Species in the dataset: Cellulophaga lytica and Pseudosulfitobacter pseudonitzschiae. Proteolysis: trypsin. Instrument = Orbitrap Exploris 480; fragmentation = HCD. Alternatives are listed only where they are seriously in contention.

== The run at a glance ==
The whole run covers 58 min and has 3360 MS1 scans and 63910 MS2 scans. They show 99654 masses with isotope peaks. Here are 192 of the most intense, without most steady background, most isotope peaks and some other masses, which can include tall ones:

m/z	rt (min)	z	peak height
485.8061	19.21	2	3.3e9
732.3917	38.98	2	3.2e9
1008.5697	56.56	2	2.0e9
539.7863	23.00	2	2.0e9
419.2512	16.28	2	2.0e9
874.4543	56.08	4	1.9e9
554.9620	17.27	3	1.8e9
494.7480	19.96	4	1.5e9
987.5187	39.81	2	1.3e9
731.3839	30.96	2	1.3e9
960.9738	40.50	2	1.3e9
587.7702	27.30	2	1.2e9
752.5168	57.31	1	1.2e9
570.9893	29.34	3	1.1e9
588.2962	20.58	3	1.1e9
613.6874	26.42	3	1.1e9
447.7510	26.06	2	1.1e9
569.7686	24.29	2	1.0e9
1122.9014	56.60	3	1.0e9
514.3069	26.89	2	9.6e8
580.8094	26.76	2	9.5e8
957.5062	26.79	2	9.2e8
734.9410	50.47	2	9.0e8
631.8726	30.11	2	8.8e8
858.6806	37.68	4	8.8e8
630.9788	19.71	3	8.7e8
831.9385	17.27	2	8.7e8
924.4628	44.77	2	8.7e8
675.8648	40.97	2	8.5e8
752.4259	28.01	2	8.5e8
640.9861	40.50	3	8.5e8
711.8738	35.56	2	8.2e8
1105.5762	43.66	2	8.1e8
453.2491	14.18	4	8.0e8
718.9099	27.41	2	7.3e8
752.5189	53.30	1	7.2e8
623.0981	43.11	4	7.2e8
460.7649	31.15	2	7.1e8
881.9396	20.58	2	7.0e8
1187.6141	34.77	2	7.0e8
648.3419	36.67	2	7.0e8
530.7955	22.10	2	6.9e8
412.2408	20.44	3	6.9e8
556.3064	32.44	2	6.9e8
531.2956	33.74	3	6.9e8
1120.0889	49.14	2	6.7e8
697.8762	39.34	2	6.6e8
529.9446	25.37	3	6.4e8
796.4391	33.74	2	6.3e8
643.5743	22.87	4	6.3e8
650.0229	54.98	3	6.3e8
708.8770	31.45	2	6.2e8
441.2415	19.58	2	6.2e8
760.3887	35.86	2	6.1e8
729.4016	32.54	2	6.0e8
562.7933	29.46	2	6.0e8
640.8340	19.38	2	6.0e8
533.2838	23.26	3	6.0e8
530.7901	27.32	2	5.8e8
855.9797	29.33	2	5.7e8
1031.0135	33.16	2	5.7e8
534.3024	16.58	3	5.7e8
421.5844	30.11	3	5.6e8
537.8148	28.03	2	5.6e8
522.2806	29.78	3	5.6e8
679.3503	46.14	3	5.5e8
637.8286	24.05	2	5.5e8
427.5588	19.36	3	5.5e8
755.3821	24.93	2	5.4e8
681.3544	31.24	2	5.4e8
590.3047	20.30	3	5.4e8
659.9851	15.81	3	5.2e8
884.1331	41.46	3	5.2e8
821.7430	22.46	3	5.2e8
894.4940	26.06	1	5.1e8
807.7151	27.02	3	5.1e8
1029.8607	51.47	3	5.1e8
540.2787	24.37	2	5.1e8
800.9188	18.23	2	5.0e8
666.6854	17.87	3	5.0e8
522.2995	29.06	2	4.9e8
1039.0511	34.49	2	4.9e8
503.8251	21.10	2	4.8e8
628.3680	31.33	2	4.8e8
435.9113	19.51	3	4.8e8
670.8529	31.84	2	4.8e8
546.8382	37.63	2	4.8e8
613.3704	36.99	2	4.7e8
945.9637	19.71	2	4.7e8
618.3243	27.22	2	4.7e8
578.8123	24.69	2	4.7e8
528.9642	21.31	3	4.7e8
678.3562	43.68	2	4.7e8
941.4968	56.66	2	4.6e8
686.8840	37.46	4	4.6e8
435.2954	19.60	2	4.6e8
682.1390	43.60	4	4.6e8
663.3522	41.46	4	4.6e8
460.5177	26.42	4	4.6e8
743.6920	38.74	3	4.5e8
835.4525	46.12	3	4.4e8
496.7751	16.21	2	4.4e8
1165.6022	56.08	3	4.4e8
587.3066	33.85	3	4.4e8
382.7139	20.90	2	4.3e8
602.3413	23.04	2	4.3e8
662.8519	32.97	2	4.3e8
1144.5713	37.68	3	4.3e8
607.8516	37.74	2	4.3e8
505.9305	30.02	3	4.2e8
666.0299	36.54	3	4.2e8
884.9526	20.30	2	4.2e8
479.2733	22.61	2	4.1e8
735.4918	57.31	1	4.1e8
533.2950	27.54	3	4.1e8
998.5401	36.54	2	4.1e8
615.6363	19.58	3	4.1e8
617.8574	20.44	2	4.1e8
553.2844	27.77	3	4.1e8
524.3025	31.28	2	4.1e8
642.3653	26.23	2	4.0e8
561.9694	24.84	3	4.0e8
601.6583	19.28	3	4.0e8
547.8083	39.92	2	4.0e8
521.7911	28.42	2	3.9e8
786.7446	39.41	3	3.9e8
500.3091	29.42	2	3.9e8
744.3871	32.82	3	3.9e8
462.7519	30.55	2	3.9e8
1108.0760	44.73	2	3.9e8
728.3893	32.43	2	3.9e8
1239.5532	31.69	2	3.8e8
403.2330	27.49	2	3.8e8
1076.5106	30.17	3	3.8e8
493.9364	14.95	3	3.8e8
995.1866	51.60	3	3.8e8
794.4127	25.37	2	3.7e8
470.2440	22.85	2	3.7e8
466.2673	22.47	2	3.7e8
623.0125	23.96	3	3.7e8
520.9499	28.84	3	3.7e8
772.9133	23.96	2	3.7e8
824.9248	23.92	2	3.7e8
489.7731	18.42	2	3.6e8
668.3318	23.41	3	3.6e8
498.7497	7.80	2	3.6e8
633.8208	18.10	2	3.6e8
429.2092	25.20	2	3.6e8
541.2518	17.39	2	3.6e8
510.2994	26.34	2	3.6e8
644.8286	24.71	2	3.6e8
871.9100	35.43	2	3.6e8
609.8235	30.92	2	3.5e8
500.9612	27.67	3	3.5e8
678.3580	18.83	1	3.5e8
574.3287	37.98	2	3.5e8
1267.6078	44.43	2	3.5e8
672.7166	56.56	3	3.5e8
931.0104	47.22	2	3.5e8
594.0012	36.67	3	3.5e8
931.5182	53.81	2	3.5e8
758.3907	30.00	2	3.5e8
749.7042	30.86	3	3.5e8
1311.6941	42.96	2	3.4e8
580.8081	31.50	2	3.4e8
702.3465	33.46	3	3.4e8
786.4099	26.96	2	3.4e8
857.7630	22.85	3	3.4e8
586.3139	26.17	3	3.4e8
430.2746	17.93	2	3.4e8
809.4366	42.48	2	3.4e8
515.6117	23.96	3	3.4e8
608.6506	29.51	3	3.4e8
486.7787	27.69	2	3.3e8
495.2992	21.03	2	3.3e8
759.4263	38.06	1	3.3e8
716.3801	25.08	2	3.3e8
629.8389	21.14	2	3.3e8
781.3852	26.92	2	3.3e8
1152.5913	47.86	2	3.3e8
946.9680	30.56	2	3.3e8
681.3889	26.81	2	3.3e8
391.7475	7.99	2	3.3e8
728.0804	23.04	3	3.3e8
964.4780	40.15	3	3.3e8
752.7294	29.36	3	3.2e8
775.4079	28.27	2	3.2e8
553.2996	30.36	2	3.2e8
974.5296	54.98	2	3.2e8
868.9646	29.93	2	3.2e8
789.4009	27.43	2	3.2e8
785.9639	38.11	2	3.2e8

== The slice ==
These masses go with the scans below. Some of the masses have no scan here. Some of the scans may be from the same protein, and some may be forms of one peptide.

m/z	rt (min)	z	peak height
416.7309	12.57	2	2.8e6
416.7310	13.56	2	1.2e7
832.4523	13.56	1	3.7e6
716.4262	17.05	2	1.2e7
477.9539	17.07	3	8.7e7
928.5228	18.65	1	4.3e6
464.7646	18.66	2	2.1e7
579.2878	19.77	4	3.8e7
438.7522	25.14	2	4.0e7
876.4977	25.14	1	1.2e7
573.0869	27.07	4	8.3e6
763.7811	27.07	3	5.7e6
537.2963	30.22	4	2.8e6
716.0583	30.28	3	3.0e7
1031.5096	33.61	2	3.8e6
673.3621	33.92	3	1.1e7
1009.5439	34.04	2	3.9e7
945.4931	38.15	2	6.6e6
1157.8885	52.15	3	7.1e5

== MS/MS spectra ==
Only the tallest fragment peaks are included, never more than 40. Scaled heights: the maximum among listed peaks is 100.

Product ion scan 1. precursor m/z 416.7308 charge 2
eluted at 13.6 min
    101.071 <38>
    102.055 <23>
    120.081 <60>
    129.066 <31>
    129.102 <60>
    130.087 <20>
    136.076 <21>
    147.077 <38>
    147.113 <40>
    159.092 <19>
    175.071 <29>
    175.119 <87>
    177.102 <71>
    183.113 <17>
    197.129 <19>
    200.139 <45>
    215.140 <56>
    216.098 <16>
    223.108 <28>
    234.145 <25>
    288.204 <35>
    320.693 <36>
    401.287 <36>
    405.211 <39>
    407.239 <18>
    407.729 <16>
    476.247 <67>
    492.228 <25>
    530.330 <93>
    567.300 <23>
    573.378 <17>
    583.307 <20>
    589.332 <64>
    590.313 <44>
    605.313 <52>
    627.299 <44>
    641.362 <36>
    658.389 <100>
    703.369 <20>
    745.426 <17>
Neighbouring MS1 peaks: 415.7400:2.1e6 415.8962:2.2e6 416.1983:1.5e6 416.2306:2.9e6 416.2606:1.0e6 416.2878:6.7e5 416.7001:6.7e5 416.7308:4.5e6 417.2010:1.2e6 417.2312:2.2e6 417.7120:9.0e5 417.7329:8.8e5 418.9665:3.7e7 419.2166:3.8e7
Annotation:
  101.071 imm. Q
  102.055 imm. E
  147.077 a(2)+
  175.071 b(2)+
  175.119 y(1)+
  288.204 y(2)+
  320.693 y(5)-H2O++
  401.287 y(3)+
  407.729 prec-H2O++
  530.330 y(4)+
  641.362 y(5)-NH3+
  658.389 y(5)+
  745.426 y(6)+
Call: SSQEILR (99%)

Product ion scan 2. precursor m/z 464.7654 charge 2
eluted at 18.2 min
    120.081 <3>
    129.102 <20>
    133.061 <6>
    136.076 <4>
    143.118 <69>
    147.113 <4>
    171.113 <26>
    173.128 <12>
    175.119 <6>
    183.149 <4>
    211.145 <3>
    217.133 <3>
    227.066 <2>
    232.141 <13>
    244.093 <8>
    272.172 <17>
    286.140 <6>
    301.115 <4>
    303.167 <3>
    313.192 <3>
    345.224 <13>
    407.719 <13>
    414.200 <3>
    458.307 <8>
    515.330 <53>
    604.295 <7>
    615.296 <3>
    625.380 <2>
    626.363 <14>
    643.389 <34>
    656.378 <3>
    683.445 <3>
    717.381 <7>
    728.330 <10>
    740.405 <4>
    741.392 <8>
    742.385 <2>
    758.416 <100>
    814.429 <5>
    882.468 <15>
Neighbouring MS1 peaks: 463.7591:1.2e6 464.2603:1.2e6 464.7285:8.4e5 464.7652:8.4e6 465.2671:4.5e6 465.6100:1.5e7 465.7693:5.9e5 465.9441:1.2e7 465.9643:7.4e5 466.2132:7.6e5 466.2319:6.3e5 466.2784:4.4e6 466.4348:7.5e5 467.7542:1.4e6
Annotation:
  143.118 a(2)+
  171.113 b(2)+
  175.119 y(1)+
  232.141 y(2)+
  244.093 internal DQ
  286.140 b(3)+
  301.115 internal DQG
  345.224 y(3)+
  414.200 b(4)+
  458.307 y(4)+
  515.330 y(5)+
  626.363 y(6)-NH3+
  643.389 y(6)+
  740.405 y(7)-H2O+
  741.392 y(7)-NH3+
  758.416 y(7)+
Call: AVDQGLIGR (99%)

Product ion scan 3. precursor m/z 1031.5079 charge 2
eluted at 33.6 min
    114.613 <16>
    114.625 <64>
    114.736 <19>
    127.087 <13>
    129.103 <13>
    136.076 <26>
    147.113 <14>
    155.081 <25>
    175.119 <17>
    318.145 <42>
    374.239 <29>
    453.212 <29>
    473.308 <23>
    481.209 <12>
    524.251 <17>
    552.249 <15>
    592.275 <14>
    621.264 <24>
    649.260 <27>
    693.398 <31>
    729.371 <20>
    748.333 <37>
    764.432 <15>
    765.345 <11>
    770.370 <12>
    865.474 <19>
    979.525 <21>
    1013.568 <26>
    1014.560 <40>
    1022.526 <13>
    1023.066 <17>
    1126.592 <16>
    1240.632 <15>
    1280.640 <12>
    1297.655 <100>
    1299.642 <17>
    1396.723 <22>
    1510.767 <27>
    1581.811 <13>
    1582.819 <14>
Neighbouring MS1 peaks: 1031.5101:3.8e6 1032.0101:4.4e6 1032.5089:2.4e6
Annotation:
  127.087 a(2)+
  129.103 y(1)-H2O+
  136.076 imm. Y
  147.113 y(1)+
  155.081 b(2)+
  318.145 b(3)+
  374.239 y(3)+
  453.212 a(4)+
  473.308 y(4)+
  481.209 b(4)+
  524.251 a(5)+
  552.249 b(5)+
  649.260 b(6)-NH3+
  693.398 y(6)+
  748.333 b(7)-NH3+
  764.432 y(7)+
  865.474 y(8)+
  979.525 y(9)+
  1126.592 y(10)+
  1240.632 y(11)+
  1280.640 y(12)-NH3+
  1297.655 y(12)+
  1396.723 y(13)+
  1510.767 y(14)+
  1581.811 y(15)+
  1582.819 y(15)+ isotope
Call: GPYYANVGNFNTAGYVNLK (99%)

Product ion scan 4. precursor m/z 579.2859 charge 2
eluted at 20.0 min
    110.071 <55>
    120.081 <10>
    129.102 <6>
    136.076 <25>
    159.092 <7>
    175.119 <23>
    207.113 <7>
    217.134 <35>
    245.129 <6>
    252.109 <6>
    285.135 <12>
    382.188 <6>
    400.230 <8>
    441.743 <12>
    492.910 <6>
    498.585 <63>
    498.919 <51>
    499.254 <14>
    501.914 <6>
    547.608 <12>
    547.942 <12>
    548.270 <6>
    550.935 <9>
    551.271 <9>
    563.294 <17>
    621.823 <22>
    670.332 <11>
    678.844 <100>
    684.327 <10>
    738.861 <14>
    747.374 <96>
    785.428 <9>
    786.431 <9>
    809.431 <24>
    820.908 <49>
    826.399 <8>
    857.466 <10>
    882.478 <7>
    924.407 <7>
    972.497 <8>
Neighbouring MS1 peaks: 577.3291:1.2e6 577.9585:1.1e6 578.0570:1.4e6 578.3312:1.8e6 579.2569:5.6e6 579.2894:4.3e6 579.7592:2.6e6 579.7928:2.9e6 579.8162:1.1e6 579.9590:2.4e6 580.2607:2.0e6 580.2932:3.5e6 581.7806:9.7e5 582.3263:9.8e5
Annotation:
  159.092 imm. W
  175.119 y(1)+
  400.230 y(3)+
  785.428 y(7)+
Call: WDASGQIPQR (90%)

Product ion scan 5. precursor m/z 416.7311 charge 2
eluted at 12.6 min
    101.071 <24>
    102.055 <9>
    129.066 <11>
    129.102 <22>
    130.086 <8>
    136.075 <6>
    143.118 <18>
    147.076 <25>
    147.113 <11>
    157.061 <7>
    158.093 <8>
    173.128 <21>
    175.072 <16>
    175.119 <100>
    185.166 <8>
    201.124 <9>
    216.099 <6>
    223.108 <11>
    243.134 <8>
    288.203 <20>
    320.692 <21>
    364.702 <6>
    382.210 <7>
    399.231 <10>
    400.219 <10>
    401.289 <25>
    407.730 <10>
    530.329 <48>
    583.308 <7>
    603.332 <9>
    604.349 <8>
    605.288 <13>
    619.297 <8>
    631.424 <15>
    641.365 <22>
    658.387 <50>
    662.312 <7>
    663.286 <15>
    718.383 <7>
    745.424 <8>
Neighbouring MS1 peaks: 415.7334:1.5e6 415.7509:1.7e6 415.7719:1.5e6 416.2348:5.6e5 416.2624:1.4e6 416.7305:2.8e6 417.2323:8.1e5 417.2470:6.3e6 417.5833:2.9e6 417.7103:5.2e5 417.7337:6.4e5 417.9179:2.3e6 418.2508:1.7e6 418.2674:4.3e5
Same precursor as scan 1. Recurring here: that scan's b(2)+, y(1)+, y(2)+, y(3)+, y(4)+, y(5)+ and y(6)+.
Annotation:
  101.071 imm. Q
  102.055 imm. E
  147.076 a(2)+
  157.061 b(2)-H2O+
  158.093 y(1)-NH3+
  175.072 b(2)+
  175.119 y(1)+
  216.099 internal SQ
  243.134 internal EI
  288.203 y(2)+
  320.692 y(5)-H2O++
  364.702 y(6)-NH3++
  401.289 y(3)+
  407.730 prec-H2O++
  530.329 y(4)+
  641.365 y(5)-NH3+
  658.387 y(5)+
  745.424 y(6)+
Call: SSQEILR (99%)

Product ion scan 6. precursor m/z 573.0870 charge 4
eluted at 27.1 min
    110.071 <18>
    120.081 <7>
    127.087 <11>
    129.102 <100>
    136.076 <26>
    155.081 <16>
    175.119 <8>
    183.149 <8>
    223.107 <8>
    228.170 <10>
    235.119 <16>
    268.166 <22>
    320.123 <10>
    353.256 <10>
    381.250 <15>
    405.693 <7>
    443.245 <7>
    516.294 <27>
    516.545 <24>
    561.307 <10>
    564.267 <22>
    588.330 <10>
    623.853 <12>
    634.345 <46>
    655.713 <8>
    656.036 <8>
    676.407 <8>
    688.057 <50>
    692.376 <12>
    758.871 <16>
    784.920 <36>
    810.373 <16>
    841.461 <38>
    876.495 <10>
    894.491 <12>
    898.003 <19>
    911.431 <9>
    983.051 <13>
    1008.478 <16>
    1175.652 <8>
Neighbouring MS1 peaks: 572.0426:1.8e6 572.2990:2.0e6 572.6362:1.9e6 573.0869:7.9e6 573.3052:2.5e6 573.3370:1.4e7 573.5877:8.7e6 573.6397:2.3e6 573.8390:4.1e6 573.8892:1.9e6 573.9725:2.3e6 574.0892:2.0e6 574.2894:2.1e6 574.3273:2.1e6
Annotation:
  110.071 imm. H
  120.081 imm. F
  127.087 internal PG-CO
  155.081 internal PG
  175.119 y(1)+
  228.170 b(2)+
  268.166 internal PGL
  381.250 b(8)-NH3++
  516.294 y(20)++++
  516.545 y(20)++++ isotope
  561.307 y(16)+++
  588.330 y(11)++
  623.853 y(12)++
  655.713 y(19)+++
  676.407 y(5)+
  688.057 y(20)+++
  692.376 y(13)++
  784.920 y(15)++
  841.461 y(16)++
  876.495 y(7)+
  898.003 y(17)++
  983.051 y(19)++
  1175.652 y(11)+
Call: KVPGLIIGQHAGGGKAEQIFLR (99%)

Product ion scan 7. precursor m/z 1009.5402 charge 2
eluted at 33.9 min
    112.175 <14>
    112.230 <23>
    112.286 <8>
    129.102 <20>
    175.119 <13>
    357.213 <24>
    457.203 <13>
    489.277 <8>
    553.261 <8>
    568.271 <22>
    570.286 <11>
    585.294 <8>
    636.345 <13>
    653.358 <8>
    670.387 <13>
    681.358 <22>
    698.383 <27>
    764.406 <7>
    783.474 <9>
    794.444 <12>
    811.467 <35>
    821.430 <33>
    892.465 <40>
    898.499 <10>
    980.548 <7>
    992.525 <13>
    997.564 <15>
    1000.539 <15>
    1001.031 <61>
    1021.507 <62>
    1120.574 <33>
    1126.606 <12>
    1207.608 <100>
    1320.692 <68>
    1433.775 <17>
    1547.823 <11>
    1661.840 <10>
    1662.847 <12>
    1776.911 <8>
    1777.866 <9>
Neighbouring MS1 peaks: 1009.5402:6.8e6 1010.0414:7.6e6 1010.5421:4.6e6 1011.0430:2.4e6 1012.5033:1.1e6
Annotation:
  175.119 y(1)+
  357.213 b(3)+
  457.203 internal LDNN
  489.277 y(4)+
  568.271 b(5)-NH3+
  585.294 b(5)+
  636.345 y(5)+
  670.387 a(6)+
  681.358 b(6)-NH3+
  698.383 b(6)+
  764.406 y(6)+
  783.474 a(7)+
  794.444 b(7)-NH3+
  811.467 b(7)+
  821.430 y(7)+
  892.465 y(8)+
  898.499 b(8)+
  980.548 b(9)-NH3+
  997.564 b(9)+
  1000.539 prec-H2O++
  1001.031 prec-NH3++
  1021.507 y(9)+
  1120.574 y(10)+
  1126.606 b(10)+
  1207.608 y(11)+
  1320.692 y(12)+
  1433.775 y(13)+
  1547.823 y(14)+
Call: KLDNNLLSVEAGQFNSLR (99%)

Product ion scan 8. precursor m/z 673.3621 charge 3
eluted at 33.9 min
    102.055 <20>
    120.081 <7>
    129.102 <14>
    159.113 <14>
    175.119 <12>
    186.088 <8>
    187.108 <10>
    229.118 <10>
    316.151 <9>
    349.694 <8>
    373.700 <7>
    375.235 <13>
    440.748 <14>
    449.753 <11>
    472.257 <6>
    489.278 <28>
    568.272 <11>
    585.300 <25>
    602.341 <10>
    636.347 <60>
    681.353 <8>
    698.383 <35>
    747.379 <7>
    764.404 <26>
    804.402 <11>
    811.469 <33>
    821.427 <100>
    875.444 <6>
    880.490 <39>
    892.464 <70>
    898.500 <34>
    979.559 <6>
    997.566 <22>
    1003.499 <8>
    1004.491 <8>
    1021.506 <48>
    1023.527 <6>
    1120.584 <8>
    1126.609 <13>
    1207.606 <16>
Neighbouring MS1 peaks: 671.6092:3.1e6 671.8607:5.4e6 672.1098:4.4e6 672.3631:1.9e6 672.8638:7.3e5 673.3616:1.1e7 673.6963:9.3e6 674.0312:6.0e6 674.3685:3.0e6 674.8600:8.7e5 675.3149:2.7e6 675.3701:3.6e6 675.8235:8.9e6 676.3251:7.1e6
Same neutral mass as scan 7, at another charge and at about the same time. Recurring here: that scan's y(4)+, y(5)+, y(6)+, y(7)+, y(8)+, y(9)+, y(10)+ and y(11)+.
Annotation:
  102.055 imm. E
  120.081 imm. F
  159.113 internal SV-CO
  175.119 y(1)+
  186.088 internal GQ
  187.108 internal SV
  229.118 internal LD
  316.151 internal SVE
  349.694 b(6)++
  373.700 y(6)-H2O++
  375.235 y(3)+
  440.748 b(8)-H2O++
  449.753 b(8)++
  489.278 y(4)+
  568.272 b(5)-NH3+
  585.300 b(5)+
  636.347 y(5)+
  681.353 b(6)-NH3+
  698.383 b(6)+
  747.379 y(6)-NH3+
  764.404 y(6)+
  804.402 y(7)-NH3+
  811.469 b(7)+
  821.427 y(7)+
  875.444 y(8)-NH3+
  880.490 b(8)-H2O+
  892.464 y(8)+
  898.500 b(8)+
  979.559 b(9)-H2O+
  997.566 b(9)+
  1003.499 y(9)-H2O+
  1021.506 y(9)+
  1120.584 y(10)+
  1126.609 b(10)+
  1207.606 y(11)+
Call: KLDNNLLSVEAGQFNSLR (99%)

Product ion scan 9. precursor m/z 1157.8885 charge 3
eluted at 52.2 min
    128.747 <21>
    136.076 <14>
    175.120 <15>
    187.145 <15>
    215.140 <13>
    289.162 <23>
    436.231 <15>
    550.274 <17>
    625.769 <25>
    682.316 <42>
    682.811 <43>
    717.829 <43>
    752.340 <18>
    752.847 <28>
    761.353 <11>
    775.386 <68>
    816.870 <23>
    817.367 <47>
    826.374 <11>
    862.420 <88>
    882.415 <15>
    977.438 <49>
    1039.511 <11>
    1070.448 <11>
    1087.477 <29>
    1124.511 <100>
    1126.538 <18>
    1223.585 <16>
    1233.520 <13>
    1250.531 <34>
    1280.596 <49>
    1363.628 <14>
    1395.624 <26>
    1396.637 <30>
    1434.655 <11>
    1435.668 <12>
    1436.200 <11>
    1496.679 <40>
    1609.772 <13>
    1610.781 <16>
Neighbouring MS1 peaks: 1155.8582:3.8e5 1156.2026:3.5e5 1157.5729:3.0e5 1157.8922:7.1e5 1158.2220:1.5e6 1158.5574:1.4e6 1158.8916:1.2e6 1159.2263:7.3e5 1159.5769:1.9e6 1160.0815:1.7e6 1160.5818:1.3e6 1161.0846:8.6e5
Annotation:
  136.076 imm. Y
  175.120 y(1)+
  187.145 internal LT-CO
  215.140 internal LT
  289.162 y(2)+
  436.231 y(3)+
  550.274 y(4)+
  775.386 y(6)+
  862.420 y(7)+
  977.438 y(8)+
  1070.448 b(9)-NH3+
  1087.477 b(9)+
  1124.511 y(9)+
  1223.585 y(10)+
  1233.520 b(10)-NH3+
  1250.531 b(10)+
  1280.596 y(11)+
  1363.628 b(11)+
  1395.624 y(12)+
  1396.637 y(12)+ isotope
  1434.655 b(12)+
  1435.668 b(12)+ isotope
  1496.679 y(13)+
  1609.772 y(14)+
  1610.781 y(14)+ isotope
Call: LLDEEQNNMYLASELVLTDGVFDSPQNFNR (99%)

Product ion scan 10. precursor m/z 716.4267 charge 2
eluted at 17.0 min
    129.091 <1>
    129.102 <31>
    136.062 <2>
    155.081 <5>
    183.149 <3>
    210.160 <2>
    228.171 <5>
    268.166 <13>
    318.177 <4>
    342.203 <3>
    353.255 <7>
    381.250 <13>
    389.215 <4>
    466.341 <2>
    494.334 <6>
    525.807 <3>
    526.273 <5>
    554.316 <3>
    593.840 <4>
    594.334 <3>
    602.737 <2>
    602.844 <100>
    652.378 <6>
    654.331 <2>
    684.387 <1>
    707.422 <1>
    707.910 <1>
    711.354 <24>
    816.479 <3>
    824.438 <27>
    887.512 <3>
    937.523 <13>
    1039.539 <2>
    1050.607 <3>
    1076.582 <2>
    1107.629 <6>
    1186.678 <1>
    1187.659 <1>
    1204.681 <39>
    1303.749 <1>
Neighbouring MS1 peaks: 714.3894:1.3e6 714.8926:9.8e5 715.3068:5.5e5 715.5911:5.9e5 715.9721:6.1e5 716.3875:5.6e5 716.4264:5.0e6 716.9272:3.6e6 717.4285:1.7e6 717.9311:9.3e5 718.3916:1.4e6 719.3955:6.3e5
Compared with scan 6, this peptide measures about 857.48 Da lighter. The peaks in common include scan 6's b(2)+. Moved by the same mass, divided by the ion's charge: that scan's y(11)+ to 318.177 (y(4)+ here), y(19)++ to 554.316 (y(12)++ here).
Annotation:
  129.102 y(1)-H2O+
  155.081 internal PG
  210.160 b(2)-H2O+
  228.171 b(2)+
  268.166 internal PGL
  318.177 y(4)+
  381.250 b(8)-NH3++
  389.215 y(5)+
  494.334 internal PGLII
  525.807 y(11)++
  526.273 y(6)+
  554.316 y(12)++
  594.334 y(13)-NH3++
  602.844 y(13)++
  652.378 y(14)++
  654.331 y(7)+
  707.422 prec-H2O++
  707.910 prec-NH3++
  711.354 y(8)+
  824.438 y(9)+
  937.523 y(10)+
  1050.607 y(11)+
  1107.629 y(12)+
  1187.659 y(13)-NH3+
  1204.681 y(13)+
  1303.749 y(14)+
Call: KVPGLIIGQHAGGGK (99%)

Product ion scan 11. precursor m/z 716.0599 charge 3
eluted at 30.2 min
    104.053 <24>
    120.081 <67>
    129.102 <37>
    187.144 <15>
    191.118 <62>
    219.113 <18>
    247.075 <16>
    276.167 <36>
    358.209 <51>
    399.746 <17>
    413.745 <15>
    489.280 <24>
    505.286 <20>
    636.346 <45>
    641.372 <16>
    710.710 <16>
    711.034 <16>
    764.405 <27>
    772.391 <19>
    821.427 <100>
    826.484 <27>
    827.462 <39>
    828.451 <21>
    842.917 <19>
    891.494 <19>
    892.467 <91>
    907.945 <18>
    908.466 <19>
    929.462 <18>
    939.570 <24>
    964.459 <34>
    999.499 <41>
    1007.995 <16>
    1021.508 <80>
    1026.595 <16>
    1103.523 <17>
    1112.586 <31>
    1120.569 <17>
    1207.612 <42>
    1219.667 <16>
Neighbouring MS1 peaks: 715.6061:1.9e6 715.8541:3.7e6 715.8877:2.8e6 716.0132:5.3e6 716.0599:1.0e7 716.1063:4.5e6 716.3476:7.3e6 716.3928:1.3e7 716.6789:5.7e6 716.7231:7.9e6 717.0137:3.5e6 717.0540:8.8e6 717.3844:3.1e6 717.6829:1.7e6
Relative to scan 7, the neutral mass is about 128.09 Da heavier. The peaks in common include scan 7's y(4)+, y(5)+, y(6)+, y(7)+, y(8)+, y(9)+, y(10)+ and y(11)+. Shifted by that mass: that scan's b(6)+ to 826.484 (b(7)+ here), b(7)+ to 939.570 (b(8)+ here), b(8)+ to 1026.595 (b(9)+ here).
Annotation:
  120.081 imm. F
  129.102 b(2)++
  358.209 y(3)-NH3+
  413.745 b(7)++
  489.280 y(4)+
  505.286 b(9)-NH3++
  636.346 y(5)+
  764.405 y(6)+
  821.427 y(7)+
  826.484 b(7)+
  892.467 y(8)+
  939.570 b(8)+
  1021.508 y(9)+
  1026.595 b(9)+
  1120.569 y(10)+
  1207.612 y(11)+
Call: KKLDNNLLSVEAGQFNSLR (99%)

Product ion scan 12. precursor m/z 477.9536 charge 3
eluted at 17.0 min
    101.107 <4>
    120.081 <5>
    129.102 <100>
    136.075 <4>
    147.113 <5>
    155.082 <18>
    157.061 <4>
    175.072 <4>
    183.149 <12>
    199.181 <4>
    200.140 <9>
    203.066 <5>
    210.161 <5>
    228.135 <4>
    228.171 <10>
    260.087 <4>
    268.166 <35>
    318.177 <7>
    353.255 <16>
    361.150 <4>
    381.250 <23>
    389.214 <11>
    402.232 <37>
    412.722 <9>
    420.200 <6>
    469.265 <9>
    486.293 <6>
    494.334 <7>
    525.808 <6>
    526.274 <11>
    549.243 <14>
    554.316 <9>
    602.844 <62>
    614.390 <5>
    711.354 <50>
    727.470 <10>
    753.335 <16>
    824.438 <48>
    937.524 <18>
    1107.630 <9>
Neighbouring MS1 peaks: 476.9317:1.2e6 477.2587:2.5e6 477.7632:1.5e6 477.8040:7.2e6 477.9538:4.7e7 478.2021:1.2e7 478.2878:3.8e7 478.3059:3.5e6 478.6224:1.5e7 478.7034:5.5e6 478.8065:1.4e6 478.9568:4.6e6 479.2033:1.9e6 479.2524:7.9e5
Same neutral mass as scan 10, at another charge and at about the same time. Shared peaks include scan 10's y(6)+, y(8)+, y(9)+, y(10)+, y(11)++, y(12)+, y(12)++ and y(13)++.
Annotation:
  101.107 a(1)+
  129.102 y(1)-H2O+
  147.113 y(1)+
  155.082 internal PG
  210.161 b(2)-H2O+
  228.171 b(2)+
  268.166 internal PGL
  318.177 y(4)+
  381.250 b(8)-NH3++
  389.214 y(5)+
  402.232 y(13)+++
  412.722 y(9)++
  469.265 y(10)++
  494.334 internal PGLII
  525.808 y(11)++
  526.274 y(6)+
  554.316 y(12)++
  602.844 y(13)++
  711.354 y(8)+
  824.438 y(9)+
  937.524 y(10)+
  1107.630 y(12)+
Call: KVPGLIIGQHAGGGK (99%)
Probably co-isolated: SDGFEMNR [z=2] - b(2)+ 203.066, b(3)+ 260.087, y(3)+ 420.200, y(4)+ 549.243, y(6)+ 753.335

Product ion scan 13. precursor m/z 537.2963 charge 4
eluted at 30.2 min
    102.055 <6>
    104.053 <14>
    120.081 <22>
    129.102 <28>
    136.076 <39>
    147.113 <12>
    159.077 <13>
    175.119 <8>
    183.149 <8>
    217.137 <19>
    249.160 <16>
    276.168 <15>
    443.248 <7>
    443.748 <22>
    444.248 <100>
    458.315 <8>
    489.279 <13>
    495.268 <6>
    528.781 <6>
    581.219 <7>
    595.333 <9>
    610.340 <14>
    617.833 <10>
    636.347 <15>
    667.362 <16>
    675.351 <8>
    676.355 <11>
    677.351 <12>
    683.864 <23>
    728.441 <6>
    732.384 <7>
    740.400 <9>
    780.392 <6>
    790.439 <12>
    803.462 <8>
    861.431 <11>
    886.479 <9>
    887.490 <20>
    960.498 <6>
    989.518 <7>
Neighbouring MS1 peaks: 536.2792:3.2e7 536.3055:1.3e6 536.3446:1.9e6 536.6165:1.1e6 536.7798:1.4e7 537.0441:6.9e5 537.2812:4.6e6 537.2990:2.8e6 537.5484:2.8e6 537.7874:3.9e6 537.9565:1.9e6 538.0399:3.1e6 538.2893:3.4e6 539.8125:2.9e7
The same neutral mass as scan 11, at another charge and at about the same time. Recurring here: that scan's b(2)++, y(4)+ and y(5)+.
Annotation:
  102.055 imm. E
  120.081 imm. F
  129.102 b(2)++
  175.119 y(1)+
  276.168 b(7)+++
  489.279 y(4)+
  636.347 y(5)+
  886.479 b(16)++
Call: KKLDNNLLSVEAGQFNSLR (90%)

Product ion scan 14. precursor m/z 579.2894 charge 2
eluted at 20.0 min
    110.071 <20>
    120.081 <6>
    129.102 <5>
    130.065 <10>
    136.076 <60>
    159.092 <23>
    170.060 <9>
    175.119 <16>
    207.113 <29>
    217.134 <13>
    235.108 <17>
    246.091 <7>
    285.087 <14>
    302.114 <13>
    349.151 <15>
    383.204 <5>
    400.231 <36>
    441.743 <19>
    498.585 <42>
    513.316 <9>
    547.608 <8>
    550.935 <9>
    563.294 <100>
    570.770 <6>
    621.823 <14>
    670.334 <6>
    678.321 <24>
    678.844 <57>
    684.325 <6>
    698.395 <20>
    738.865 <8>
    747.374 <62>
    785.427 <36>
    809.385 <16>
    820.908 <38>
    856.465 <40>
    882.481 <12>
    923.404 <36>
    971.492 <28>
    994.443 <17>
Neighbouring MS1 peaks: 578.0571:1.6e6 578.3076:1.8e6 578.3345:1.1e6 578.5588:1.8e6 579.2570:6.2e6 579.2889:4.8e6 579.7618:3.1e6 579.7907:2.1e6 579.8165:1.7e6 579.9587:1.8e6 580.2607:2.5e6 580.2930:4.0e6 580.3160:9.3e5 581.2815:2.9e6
The same precursor as scan 4 and at about the same time. Shared peaks include that scan's y(1)+, y(3)+ and y(7)+.
Annotation:
  159.092 imm. W
  175.119 y(1)+
  302.114 b(2)+
  383.204 y(3)-NH3+
  400.231 y(3)+
  513.316 y(4)+
  570.770 prec-NH3++
  698.395 y(6)+
  785.427 y(7)+
  856.465 y(8)+
  971.492 y(9)+
Call: WDASGQIPQR (99%)

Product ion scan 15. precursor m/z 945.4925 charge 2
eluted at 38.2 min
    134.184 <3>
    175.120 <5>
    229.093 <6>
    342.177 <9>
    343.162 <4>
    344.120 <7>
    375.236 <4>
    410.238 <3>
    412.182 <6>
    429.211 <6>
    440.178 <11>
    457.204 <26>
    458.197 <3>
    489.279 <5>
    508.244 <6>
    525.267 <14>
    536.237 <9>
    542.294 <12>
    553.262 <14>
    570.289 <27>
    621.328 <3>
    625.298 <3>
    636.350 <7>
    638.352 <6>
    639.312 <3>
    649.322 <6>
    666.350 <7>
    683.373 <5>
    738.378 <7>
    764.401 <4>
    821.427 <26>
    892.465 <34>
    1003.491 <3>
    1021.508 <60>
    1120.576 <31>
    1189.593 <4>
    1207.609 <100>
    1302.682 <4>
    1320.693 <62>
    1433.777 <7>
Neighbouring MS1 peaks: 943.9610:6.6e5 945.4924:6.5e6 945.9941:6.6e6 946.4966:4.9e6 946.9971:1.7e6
Compared with scan 8, this peptide measures about 128.09 Da lighter. The peaks in common include scan 8's y(4)+, y(5)+, y(6)+, y(7)+, y(8)+, y(9)+, y(10)+ and y(11)+. Moved by the same mass: scan 8's b(5)+ to 457.204 (b(4)+ here), b(6)+ to 570.289 (b(5)+ here), b(7)+ to 683.373 (b(6)+ here).
Annotation:
  175.120 y(1)+
  229.093 internal NN
  342.177 internal NNL
  343.162 b(3)+
  344.120 internal DNN
  375.236 y(3)+
  429.211 a(4)+
  440.178 b(4)-NH3+
  457.204 b(4)+
  489.279 y(4)+
  542.294 a(5)+
  553.262 b(5)-NH3+
  570.289 b(5)+
  636.350 y(5)+
  666.350 b(6)-NH3+
  683.373 b(6)+
  764.401 y(6)+
  821.427 y(7)+
  892.465 y(8)+
  1003.491 y(9)-H2O+
  1021.508 y(9)+
  1120.576 y(10)+
  1189.593 y(11)-H2O+
  1207.609 y(11)+
  1302.682 y(12)-H2O+
  1320.693 y(12)+
  1433.777 y(13)+
Call: LDNNLLSVEAGQFNSLR (99%)

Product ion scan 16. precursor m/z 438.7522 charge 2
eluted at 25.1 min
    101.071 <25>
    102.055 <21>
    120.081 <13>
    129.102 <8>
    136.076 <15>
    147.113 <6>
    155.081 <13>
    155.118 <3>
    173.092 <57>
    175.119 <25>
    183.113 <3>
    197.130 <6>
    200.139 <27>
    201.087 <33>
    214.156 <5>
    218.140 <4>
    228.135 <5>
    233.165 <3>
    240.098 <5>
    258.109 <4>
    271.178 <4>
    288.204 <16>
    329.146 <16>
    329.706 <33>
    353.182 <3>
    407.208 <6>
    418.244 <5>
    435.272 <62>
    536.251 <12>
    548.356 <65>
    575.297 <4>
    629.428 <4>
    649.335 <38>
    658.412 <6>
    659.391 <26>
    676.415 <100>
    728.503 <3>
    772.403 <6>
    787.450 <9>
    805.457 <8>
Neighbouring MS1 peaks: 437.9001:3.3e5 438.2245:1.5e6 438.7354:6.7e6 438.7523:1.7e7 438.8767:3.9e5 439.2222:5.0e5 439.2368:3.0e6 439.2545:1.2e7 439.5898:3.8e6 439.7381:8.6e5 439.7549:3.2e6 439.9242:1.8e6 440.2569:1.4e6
Annotation:
  101.071 imm. Q
  102.055 imm. E
  120.081 imm. F
  173.092 a(2)+
  175.119 y(1)+
  201.087 b(2)+
  240.098 internal EQ-H2O
  258.109 internal EQ
  271.178 y(2)-NH3+
  288.204 y(2)+
  329.146 b(3)+
  418.244 y(3)-NH3+
  435.272 y(3)+
  548.356 y(4)+
  659.391 y(5)-NH3+
  676.415 y(5)+
  787.450 y(6)-H2O+
  805.457 y(6)+
Call: AEQIFLR (99%)

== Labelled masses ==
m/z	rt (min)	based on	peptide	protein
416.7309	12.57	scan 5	SSQEILR	TonB-dependent receptor (F0RDY8)
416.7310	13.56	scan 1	SSQEILR	TonB-dependent receptor (F0RDY8)
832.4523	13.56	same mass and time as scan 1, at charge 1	SSQEILR	TonB-dependent receptor (F0RDY8)
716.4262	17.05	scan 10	KVPGLIIGQHAGGGK	TonB-dependent receptor (F0RDY8)
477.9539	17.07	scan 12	KVPGLIIGQHAGGGK	TonB-dependent receptor (F0RDY8)
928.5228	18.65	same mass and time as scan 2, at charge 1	AVDQGLIGR	TonB-dependent receptor (F0RDY8)
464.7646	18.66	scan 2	AVDQGLIGR	TonB-dependent receptor (F0RDY8)
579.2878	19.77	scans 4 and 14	WDASGQIPQR	TonB-dependent receptor (F0RDY8)
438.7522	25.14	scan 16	AEQIFLR	TonB-dependent receptor (F0RDY8)
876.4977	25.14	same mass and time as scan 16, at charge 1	AEQIFLR	TonB-dependent receptor (F0RDY8)
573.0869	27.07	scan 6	KVPGLIIGQHAGGGKAEQIFLR	TonB-dependent receptor (F0RDY8)
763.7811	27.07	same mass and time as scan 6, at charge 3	KVPGLIIGQHAGGGKAEQIFLR	TonB-dependent receptor (F0RDY8)
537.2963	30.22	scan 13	KKLDNNLLSVEAGQFNSLR	TonB-dependent receptor (F0RDY8)
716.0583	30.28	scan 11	KKLDNNLLSVEAGQFNSLR	TonB-dependent receptor (F0RDY8)
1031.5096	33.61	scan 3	GPYYANVGNFNTAGYVNLK	TonB-dependent receptor (F0RDY8)
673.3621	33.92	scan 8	KLDNNLLSVEAGQFNSLR	TonB-dependent receptor (F0RDY8)
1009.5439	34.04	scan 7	KLDNNLLSVEAGQFNSLR	TonB-dependent receptor (F0RDY8)
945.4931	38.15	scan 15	LDNNLLSVEAGQFNSLR	TonB-dependent receptor (F0RDY8)
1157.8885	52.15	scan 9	LLDEEQNNMYLASELVLTDGVFDSPQNFNR	TonB-dependent receptor (F0RDY8)

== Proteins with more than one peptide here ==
- Scans 1, 2, 3, 4, 5, 6, 7, 8, 9, 10, 11, 12, 13, 14, 15 and 16: 11 peptides of TonB-dependent receptor (Celly_3126, F0RDY8). These scans cover residues 128-156, 205-223, 226-244, 251-280 and 308-326 of its 743 residues.